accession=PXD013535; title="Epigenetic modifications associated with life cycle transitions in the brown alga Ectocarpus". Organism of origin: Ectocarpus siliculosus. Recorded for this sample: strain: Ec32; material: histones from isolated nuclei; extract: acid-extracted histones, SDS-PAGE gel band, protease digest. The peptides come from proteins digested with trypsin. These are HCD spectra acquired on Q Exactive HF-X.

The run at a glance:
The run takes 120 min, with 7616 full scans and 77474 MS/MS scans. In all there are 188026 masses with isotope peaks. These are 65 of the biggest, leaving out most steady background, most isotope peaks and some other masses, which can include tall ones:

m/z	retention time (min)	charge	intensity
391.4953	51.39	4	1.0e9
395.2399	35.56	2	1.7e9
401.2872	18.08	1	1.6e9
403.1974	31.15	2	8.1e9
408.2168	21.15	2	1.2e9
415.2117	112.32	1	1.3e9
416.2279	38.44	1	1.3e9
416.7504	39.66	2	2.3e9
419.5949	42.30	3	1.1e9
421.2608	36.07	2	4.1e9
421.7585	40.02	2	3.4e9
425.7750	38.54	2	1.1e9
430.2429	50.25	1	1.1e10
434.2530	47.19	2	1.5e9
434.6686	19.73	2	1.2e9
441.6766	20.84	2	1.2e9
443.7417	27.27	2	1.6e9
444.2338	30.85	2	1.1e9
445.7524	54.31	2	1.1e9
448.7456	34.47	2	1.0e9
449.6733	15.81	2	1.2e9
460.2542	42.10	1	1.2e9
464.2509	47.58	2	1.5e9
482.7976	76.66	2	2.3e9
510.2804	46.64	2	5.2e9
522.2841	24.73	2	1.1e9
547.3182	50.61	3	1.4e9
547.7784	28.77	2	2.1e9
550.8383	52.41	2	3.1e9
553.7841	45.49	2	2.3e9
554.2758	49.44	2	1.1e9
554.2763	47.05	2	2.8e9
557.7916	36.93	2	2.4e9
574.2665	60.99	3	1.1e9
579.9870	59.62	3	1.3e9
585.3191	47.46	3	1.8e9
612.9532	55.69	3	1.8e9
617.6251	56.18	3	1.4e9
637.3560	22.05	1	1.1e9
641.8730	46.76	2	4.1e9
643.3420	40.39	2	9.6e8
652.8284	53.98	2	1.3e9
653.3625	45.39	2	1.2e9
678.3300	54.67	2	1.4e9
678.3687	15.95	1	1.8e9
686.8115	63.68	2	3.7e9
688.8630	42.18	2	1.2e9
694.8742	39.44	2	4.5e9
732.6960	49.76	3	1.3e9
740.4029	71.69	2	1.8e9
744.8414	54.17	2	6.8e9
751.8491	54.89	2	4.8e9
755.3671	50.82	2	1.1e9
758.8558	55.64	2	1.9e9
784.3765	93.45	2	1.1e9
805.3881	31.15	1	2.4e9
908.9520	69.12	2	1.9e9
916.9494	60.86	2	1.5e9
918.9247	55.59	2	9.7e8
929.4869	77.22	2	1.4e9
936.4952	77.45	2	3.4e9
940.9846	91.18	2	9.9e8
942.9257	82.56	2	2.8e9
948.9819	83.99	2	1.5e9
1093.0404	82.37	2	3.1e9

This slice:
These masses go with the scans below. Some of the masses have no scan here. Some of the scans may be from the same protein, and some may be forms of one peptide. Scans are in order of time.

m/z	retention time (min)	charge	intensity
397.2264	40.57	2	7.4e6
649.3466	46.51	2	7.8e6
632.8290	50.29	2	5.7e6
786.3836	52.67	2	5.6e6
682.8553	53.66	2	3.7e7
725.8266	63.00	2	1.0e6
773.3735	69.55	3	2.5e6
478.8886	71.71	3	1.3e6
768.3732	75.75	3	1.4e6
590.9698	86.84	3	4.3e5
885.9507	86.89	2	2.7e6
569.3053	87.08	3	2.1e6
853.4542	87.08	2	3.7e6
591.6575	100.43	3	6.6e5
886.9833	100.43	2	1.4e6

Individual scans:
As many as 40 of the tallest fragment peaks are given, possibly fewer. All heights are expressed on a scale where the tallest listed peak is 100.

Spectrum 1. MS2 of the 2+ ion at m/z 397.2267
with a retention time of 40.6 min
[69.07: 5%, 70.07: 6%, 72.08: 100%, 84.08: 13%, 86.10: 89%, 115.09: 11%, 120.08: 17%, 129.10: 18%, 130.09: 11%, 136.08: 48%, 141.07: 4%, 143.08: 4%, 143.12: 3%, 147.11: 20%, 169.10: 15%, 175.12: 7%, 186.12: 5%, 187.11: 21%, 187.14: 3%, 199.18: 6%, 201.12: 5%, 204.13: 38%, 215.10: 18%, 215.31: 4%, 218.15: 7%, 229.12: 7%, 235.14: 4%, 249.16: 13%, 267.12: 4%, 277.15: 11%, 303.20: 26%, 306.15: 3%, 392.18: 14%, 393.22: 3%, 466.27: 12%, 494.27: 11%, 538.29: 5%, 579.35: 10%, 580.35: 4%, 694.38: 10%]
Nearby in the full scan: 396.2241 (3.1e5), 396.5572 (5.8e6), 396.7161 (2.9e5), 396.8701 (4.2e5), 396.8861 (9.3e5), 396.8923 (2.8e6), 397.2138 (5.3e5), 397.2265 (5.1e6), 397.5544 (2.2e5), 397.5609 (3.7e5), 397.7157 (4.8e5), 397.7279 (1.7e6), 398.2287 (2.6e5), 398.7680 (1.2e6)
Possible identities: {"VDLYVGK": 0.99}
From: 4-hydroxy-3-methylbut-2-en-1-yl diphosphate synthase (ferredoxin), chloroplastic (HDS, D7FRY5)
Annotation: 147.11 is y1; 204.13 is y2; 303.20 is y3; 466.27 is y4; 579.35 is y5; 694.38 is y6; 215.10 is b2; 129.10 is y1-H2O; 130.09 is y1-NH3; 186.12 is y2-H2O; 187.11 is a2; 201.12 is int(DL-CO); 229.12 is int(DL); 249.16 is int(LY-CO); 277.15 is int(LY); 392.18 is int(DLY); 72.08 is imm V; 84.08 is imm K-NH3; 86.10 is imm L/I; 136.08 is imm Y

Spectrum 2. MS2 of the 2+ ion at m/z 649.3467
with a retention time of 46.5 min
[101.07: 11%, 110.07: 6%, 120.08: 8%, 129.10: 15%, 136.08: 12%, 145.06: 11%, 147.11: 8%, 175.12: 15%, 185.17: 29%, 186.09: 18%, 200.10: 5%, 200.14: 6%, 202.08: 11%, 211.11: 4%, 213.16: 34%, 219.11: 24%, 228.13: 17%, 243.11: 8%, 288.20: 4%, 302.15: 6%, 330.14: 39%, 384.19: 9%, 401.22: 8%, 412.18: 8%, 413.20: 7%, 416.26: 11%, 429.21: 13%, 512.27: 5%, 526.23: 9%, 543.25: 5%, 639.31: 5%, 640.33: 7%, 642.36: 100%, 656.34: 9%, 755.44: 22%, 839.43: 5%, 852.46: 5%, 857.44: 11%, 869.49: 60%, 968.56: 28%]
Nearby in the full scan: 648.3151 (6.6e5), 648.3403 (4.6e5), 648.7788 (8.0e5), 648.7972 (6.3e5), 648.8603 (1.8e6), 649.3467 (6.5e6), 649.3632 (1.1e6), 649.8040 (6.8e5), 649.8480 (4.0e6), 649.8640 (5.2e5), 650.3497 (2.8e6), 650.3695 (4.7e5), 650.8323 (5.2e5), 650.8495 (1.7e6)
Possible identities: {"SGGQVNLPEGAIR": 0.99}
From: 4-hydroxy-3-methylbut-2-en-1-yl diphosphate synthase (ferredoxin), chloroplastic (HDS, D7FRY5)
Annotation: 175.12 is y1; 288.20 is y2; 416.26 is y4; 642.36 is y6; 755.44 is y7; 869.49 is y8; 968.56 is y9; 145.06 is b2; 202.08 is b3; 330.14 is b4; 429.21 is b5; 543.25 is b6; 656.34 is b7; 852.46 is y8-NH3; 412.18 is b5-NH3; 526.23 is b6-NH3; 639.31 is b7-NH3; 302.15 is a4; 401.22 is a5; 186.09 is int(GQ); 200.14 is int(QV-CO); 228.13 is int(QV); 243.11 is int(GGQ); 101.07 is imm Q

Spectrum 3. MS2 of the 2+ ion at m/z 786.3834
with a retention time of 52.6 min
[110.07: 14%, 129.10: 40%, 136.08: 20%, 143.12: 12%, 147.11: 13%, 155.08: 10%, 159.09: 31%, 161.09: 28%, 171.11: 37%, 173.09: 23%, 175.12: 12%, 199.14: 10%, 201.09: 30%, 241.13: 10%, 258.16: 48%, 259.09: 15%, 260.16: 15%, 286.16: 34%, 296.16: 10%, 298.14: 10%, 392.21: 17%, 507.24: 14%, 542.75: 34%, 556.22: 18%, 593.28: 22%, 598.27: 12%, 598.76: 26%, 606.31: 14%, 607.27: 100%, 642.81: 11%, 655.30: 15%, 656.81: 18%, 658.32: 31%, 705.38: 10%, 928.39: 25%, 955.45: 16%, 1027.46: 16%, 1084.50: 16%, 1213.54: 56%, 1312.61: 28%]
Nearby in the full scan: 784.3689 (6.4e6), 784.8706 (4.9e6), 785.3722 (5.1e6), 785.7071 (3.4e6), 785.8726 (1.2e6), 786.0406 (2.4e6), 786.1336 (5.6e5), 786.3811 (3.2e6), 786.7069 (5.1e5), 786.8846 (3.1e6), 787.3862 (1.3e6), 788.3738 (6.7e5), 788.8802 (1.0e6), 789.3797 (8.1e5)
Possible identities: {"WVDKEPAEEEVVAA": 0.99}
From: 4-hydroxy-3-methylbut-2-en-1-yl diphosphate synthase (ferredoxin), chloroplastic (HDS, D7FRY5)
Annotation: 161.09 is y2; 260.16 is y3; 286.16 is b2; 658.32 is b5; 955.45 is b8; 1084.50 is b9; 542.75 is b9²⁺; 1213.54 is b10; 607.27 is b10²⁺; 1312.61 is b11; 656.81 is b11²⁺; 598.27 is b10-H2O²⁺; 598.76 is b10-NH3²⁺; 258.16 is a2; 143.12 is int(VA-CO); 171.11 is int(VA); 199.14 is int(VV); 259.09 is int(EE); 298.14 is int(EPA); 556.22 is int(PAEEE); 655.30 is int(PAEEEV); 159.09 is imm W
Another precursor seems to contribute: EALM(+15.99)TTVHAM(+15.99)TATQMVVDGTSK, charge 3, m/z 785.37; its peaks: 147.11 is y1; 201.09 is b2; 392.21 is y4; 507.24 is y5; 606.31 is y6; 705.38 is y7

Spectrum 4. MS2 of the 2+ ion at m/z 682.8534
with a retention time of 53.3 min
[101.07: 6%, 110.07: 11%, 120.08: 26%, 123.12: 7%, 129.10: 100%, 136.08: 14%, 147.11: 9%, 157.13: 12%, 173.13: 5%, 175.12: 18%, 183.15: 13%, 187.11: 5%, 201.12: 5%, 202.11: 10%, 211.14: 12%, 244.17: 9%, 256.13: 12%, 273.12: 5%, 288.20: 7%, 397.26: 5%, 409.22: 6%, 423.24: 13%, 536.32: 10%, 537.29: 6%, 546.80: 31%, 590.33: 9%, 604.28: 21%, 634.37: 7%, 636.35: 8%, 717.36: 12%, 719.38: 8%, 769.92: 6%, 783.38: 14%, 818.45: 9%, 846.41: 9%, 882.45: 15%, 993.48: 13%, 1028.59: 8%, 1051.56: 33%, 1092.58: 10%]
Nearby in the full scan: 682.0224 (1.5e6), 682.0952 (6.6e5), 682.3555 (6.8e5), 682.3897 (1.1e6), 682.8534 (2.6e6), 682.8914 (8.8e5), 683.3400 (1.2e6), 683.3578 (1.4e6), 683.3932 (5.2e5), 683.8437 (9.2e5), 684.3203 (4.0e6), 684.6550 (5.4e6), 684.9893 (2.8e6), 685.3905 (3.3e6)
Possible identities: {"ASNPLVM(+15.99)VQAYR": 0.99}
From: 4-hydroxy-3-methylbut-2-en-1-yl diphosphate synthase (ferredoxin), chloroplastic (HDS, D7FRY5)
Annotation: 175.12 is y1; 409.22 is y3; 636.35 is y5; 783.38 is y6; 882.45 is y7; 1092.58 is y9; 546.80 is y9²⁺; 273.12 is b3; 719.38 is y6-CH4SO; 818.45 is y7-CH4SO; 1028.59 is y9-CH4SO; 101.07 is imm Q; 136.08 is imm Y

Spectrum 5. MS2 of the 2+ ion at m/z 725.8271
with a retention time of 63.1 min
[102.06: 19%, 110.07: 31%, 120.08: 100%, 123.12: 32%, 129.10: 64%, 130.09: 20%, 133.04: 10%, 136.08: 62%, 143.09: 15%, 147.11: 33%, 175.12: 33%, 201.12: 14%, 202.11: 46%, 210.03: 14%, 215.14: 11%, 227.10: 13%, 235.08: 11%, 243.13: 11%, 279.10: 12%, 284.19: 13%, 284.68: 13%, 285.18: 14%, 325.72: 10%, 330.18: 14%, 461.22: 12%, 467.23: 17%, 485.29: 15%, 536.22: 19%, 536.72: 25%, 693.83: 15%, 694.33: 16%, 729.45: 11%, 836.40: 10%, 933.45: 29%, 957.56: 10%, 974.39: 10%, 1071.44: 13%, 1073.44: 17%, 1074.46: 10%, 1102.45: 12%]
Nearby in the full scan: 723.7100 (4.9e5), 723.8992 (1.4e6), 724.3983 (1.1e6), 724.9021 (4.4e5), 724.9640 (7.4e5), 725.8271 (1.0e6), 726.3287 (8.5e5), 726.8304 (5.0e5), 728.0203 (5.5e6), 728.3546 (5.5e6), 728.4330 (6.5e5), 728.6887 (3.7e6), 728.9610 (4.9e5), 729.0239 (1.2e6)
Possible identities: {"YDFHNFVFSM(+15.99)K": 0.60, "something unlisted": 0.40}
From: 4-hydroxy-3-methylbut-2-en-1-yl diphosphate synthase (ferredoxin), chloroplastic (HDS, D7FRY5), if the peptide is right
Annotation: 147.11 is y1; 279.10 is b2; 129.10 is y1-H2O; 130.09 is y1-NH3; 693.83 is p-CH4SO²⁺; 110.07 is imm H; 120.08 is imm F; 136.08 is imm Y; 694.33 is p-CH4SO²⁺+i

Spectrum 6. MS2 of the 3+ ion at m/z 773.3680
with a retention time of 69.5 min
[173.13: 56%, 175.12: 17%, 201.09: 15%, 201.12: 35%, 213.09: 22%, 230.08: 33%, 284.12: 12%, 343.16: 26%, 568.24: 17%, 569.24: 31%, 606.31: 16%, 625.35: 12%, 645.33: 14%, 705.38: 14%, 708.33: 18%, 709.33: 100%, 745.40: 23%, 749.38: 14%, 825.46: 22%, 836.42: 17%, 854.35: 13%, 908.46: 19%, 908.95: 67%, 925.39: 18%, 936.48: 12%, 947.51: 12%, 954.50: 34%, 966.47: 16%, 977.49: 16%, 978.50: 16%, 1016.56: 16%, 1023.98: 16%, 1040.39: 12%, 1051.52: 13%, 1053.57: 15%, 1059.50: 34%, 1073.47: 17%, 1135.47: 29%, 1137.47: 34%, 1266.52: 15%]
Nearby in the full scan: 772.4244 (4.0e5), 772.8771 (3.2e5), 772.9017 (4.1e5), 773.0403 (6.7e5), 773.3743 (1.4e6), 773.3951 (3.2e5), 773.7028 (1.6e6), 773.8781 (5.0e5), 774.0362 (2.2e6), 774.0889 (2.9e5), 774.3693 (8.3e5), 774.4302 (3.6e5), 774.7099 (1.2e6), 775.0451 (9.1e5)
Possible identities: {"NDLAVIHLASFPDASEM(+15.99)TQDK": 0.90}
From: 4-hydroxy-3-methylbut-2-en-1-yl diphosphate synthase (ferredoxin), chloroplastic (HDS, D7FRY5)
Annotation: 854.35 is y7; 925.39 is y8; 1137.47 is y10; 569.24 is y10²⁺; 230.08 is b2; 343.16 is b3; 1073.47 is y10-CH4SO; 1266.52 is y11-H2O; 745.40 is b7-H2O; 1016.56 is b10-H2O; 284.12 is int(PDA)

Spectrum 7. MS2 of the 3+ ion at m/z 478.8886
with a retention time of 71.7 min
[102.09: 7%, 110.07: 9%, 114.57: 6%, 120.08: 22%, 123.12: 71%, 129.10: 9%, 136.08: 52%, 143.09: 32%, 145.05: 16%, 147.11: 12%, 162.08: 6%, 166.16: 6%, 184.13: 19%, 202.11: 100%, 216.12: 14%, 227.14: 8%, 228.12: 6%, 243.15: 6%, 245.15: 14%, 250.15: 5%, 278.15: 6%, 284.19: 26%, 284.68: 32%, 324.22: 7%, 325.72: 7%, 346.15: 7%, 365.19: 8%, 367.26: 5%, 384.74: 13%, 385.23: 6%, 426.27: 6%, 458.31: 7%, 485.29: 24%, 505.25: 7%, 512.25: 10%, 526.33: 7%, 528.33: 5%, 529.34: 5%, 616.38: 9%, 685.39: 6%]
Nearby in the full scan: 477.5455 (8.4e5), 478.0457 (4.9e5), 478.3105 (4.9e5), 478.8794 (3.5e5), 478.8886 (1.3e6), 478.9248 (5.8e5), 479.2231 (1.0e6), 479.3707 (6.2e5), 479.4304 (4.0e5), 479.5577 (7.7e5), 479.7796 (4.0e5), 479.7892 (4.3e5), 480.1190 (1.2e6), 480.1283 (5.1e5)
Possible identities: {"YDFHNFVFSMK": 0.99}
From: 4-hydroxy-3-methylbut-2-en-1-yl diphosphate synthase (ferredoxin), chloroplastic (HDS, D7FRY5)
Annotation: 147.11 is y1; 278.15 is y2; 365.19 is y3; 512.25 is y4; 505.25 is y8²⁺; 129.10 is y1-H2O; 110.07 is imm H; 120.08 is imm F; 136.08 is imm Y

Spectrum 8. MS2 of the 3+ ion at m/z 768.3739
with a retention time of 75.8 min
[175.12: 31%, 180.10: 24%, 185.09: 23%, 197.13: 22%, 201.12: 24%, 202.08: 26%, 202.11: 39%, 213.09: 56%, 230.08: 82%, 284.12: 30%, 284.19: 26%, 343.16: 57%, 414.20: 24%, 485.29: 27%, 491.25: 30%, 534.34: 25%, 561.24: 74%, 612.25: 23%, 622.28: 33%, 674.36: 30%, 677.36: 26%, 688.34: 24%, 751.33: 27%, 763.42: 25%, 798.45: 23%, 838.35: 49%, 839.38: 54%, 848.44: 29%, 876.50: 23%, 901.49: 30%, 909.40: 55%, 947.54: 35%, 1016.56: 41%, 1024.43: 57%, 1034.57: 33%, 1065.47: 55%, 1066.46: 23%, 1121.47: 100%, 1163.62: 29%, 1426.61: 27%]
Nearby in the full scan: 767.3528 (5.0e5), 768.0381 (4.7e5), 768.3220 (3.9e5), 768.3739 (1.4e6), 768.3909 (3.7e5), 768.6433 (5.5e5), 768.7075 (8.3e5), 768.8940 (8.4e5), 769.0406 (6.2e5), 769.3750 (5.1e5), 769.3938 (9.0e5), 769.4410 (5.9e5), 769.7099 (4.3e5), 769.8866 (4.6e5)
Possible identities: {"NDLAVIHLASFPDASEMTQDK as its M+1 isotope": 0.99}
From: 4-hydroxy-3-methylbut-2-en-1-yl diphosphate synthase (ferredoxin), chloroplastic (HDS, D7FRY5)
Annotation: 491.25 is y4; 622.28 is y5; 751.33 is y6; 838.35 is y7; 909.40 is y8; 1024.43 is y9; 1121.47 is y10; 561.24 is y10²⁺; 1426.61 is y13; 230.08 is b2; 343.16 is b3; 414.20 is b4; 763.42 is b7; 876.50 is b8; 947.54 is b9; 1034.57 is b10; 1016.56 is b10-H2O; 1163.62 is b11-H2O; 202.08 is a2; 185.09 is int(PD-CO); 213.09 is int(PD); 284.12 is int(PDA)

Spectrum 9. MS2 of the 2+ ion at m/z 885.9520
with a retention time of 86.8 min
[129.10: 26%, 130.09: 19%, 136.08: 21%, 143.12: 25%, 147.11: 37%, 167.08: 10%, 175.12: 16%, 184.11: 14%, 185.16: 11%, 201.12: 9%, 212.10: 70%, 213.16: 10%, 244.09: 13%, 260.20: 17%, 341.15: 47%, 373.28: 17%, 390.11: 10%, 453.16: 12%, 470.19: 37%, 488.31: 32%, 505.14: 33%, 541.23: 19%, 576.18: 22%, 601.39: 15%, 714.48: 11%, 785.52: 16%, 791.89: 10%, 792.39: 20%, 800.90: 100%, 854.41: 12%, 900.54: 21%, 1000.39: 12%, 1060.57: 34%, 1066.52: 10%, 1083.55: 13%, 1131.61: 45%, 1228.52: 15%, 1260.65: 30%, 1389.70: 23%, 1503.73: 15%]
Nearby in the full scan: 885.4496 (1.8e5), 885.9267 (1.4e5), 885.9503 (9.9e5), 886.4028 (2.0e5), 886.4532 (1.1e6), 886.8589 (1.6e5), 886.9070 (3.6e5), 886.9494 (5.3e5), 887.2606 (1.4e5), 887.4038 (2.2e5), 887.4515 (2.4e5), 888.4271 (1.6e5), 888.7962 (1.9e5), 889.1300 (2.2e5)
Possible identities: {"GIPNEEAC(+57.02)DALIDLIK": 0.99}
From: 4-hydroxy-3-methylbut-2-en-1-yl diphosphate synthase (ferredoxin), chloroplastic (HDS, D7FRY5)
Annotation: 147.11 is y1; 260.20 is y2; 373.28 is y3; 488.31 is y4; 601.39 is y5; 714.48 is y6; 785.52 is y7; 900.54 is y8; 1060.57 is y9; 1131.61 is y10; 1260.65 is y11; 1389.70 is y12; 1503.73 is y13; 800.90 is y14²⁺; 129.10 is y1-H2O; 130.09 is y1-NH3; 791.89 is y14-H2O²⁺; 792.39 is y14-NH3²⁺; 143.12 is a2; 184.11 is int(PN-CO); 212.10 is int(PN); 244.09 is int(NE); 341.15 is int(PNE); 470.19 is int(PNEE); 541.23 is int(PNEEA)

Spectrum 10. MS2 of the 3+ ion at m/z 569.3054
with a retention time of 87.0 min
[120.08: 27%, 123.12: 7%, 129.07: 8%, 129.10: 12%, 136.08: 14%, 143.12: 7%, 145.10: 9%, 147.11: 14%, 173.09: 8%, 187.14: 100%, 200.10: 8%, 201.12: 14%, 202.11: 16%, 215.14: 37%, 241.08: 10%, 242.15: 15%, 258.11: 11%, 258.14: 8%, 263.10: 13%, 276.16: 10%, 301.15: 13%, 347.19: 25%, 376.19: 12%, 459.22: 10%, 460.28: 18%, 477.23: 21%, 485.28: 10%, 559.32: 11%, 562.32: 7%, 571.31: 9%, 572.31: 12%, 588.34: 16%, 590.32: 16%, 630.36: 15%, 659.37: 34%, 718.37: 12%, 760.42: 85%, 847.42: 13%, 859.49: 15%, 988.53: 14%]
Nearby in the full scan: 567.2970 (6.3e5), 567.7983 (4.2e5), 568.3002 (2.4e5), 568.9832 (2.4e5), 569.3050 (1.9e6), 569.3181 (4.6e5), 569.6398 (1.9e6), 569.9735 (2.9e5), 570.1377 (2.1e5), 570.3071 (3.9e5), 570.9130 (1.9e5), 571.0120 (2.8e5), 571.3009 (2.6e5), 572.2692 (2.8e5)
Possible identities: {"TLFDLQEVTAQIAEK": 0.99}
From: 4-hydroxy-3-methylbut-2-en-1-yl diphosphate synthase (ferredoxin), chloroplastic (HDS, D7FRY5)
Annotation: 147.11 is y1; 276.16 is y2; 347.19 is y3; 460.28 is y4; 659.37 is y6; 760.42 is y7; 859.49 is y8; 988.53 is y9; 215.14 is b2; 477.23 is b4; 590.32 is b5; 718.37 is b6; 847.42 is b7; 129.10 is y1-H2O; 258.14 is y2-H2O; 571.31 is y5-NH3; 459.22 is b4-H2O; 572.31 is b5-H2O; 187.14 is a2; 562.32 is a5; 145.10 is int(TA-CO); 173.09 is int(TA); 200.10 is int(AQ); 201.12 is int(VT); 242.15 is int(LQ); 258.11 is int(QE); 263.10 is int(FD); 301.15 is int(TAQ); 376.19 is int(LFD); 120.08 is imm F

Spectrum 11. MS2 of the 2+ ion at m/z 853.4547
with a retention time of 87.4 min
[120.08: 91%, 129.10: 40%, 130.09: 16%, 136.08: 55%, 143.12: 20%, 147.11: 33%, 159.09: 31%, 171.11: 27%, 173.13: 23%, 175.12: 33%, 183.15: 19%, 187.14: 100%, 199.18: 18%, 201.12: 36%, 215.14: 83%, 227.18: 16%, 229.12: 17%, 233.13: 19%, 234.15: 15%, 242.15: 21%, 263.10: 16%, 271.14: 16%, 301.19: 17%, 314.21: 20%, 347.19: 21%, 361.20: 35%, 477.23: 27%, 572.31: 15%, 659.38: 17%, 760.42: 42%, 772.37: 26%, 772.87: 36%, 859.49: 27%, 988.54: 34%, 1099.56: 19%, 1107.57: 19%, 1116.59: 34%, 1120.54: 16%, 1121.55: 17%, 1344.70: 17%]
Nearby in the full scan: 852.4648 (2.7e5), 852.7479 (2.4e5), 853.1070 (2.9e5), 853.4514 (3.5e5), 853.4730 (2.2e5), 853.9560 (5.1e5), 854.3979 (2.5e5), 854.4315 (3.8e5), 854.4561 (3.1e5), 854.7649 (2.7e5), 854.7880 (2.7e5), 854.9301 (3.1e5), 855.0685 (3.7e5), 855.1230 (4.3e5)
The same neutral mass as scan 10, in a different charge state and at about the same time. Recurring here: scan 10's b2, b4, y1, y3, y6, y7, y8 and y9.
Possible identities: {"TLFDLQEVTAQIAEK": 0.99}
From: 4-hydroxy-3-methylbut-2-en-1-yl diphosphate synthase (ferredoxin), chloroplastic (HDS, D7FRY5)
Annotation: 147.11 is y1; 347.19 is y3; 659.38 is y6; 760.42 is y7; 859.49 is y8; 988.54 is y9; 1116.59 is y10; 1344.70 is y12; 215.14 is b2; 477.23 is b4; 129.10 is y1-H2O; 130.09 is y1-NH3; 1099.56 is y10-NH3; 572.31 is b5-H2O; 187.14 is a2; 173.13 is int(VT-CO); 201.12 is int(VT); 229.12 is int(DL); 242.15 is int(LQ); 263.10 is int(FD); 120.08 is imm F

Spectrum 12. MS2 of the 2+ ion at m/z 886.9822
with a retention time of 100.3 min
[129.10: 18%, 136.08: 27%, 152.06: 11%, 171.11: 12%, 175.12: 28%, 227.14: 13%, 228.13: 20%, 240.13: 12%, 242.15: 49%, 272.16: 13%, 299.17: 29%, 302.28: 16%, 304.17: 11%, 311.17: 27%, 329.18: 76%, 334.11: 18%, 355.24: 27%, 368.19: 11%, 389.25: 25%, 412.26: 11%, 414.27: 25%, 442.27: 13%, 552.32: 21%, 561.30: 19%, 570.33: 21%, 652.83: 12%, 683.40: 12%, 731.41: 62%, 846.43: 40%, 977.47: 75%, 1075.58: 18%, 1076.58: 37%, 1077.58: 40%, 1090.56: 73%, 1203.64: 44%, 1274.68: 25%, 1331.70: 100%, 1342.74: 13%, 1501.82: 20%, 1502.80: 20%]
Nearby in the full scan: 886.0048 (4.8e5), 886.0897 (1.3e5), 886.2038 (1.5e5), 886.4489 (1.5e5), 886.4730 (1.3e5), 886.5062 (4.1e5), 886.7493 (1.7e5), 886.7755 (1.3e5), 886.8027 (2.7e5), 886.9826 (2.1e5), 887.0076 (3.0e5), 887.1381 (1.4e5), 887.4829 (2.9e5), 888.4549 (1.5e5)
Possible identities: {"SAIGIGALLMDGLGDTIR": 0.99}
From: 4-hydroxy-3-methylbut-2-en-1-yl diphosphate synthase (ferredoxin), chloroplastic (HDS, D7FRY5)
Annotation: 175.12 is y1; 389.25 is y3; 561.30 is y5; 731.41 is y7; 846.43 is y8; 977.47 is y9; 1090.56 is y10; 1203.64 is y11; 1274.68 is y12; 1331.70 is y13; 1501.82 is y15; 272.16 is b3; 329.18 is b4; 442.27 is b5; 570.33 is b7; 683.40 is b8; 311.17 is b4-H2O; 552.32 is b7-H2O; 414.27 is a5; 171.11 is int(IG); 228.13 is int(GIG); 242.15 is int(AIG); 299.17 is int(GIGA); 355.24 is int(AIGI)

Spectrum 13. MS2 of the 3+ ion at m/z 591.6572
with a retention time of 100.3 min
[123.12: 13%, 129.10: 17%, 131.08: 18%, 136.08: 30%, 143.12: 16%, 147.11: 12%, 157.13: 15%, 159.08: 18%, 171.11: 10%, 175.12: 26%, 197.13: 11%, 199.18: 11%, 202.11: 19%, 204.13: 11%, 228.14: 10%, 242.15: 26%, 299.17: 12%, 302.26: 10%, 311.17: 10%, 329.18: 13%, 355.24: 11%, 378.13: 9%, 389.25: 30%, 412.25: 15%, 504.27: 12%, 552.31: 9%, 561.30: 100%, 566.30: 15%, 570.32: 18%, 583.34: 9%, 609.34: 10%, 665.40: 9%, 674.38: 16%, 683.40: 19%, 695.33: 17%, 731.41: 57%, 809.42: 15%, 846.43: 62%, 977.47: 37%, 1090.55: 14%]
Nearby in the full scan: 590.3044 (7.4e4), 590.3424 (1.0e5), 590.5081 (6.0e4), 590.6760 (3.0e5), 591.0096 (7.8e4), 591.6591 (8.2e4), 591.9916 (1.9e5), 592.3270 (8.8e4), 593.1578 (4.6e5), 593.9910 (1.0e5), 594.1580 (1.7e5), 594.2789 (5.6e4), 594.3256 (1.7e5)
The same neutral mass as scan 12, at another charge and at about the same time. The peaks in common include scan 12's b8, y1, y3, y5, y7, y8, y9 and y10.
Possible identities: {"SAIGIGALLMDGLGDTIR": 0.99}
From: 4-hydroxy-3-methylbut-2-en-1-yl diphosphate synthase (ferredoxin), chloroplastic (HDS, D7FRY5)
Annotation: 175.12 is y1; 389.25 is y3; 504.27 is y4; 561.30 is y5; 674.38 is y6; 731.41 is y7; 846.43 is y8; 977.47 is y9; 1090.55 is y10; 159.08 is b2; 329.18 is b4; 570.32 is b7; 683.40 is b8; 311.17 is b4-H2O; 552.31 is b7-H2O; 665.40 is b8-H2O; 131.08 is a2; 143.12 is int(IG-CO); 171.11 is int(IG); 228.14 is int(GIG); 242.15 is int(AIG); 299.17 is int(GIGA); 355.24 is int(AIGI)

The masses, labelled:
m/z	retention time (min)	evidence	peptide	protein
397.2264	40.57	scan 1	VDLYVGK	HDS
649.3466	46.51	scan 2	SGGQVNLPEGAIR	HDS
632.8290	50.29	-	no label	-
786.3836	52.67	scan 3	WVDKEPAEEEVVAA	HDS
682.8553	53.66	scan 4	ASNPLVM(+15.99)VQAYR	HDS
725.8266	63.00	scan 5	YDFHNFVFSM(+15.99)K (uncertain)	HDS, if the peptide is right
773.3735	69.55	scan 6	NDLAVIHLASFPDASEM(+15.99)TQDK	HDS
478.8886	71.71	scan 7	YDFHNFVFSMK	HDS
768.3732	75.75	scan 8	NDLAVIHLASFPDASEMTQDK as its M+1 isotope	HDS
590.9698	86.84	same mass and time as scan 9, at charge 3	GIPNEEAC(+57.02)DALIDLIK	HDS
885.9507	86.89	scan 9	GIPNEEAC(+57.02)DALIDLIK	HDS
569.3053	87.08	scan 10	TLFDLQEVTAQIAEK	HDS
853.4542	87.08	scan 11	TLFDLQEVTAQIAEK	HDS
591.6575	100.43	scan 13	SAIGIGALLMDGLGDTIR	HDS
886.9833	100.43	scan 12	SAIGIGALLMDGLGDTIR	HDS

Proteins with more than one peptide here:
- Scans 1, 2, 3, 4, 6, 7, 8, 9, 10, 11, 12 and 13: 9 peptides of 4-hydroxy-3-methylbut-2-en-1-yl diphosphate synthase (ferredoxin), chloroplastic (HDS, D7FRY5). These scans cover residues 217-239, 271-288, 455-467, 517-537, 599-613, 650-656, 662-677 and 682-695 of its 695 residues. Scan 5 may belong here too.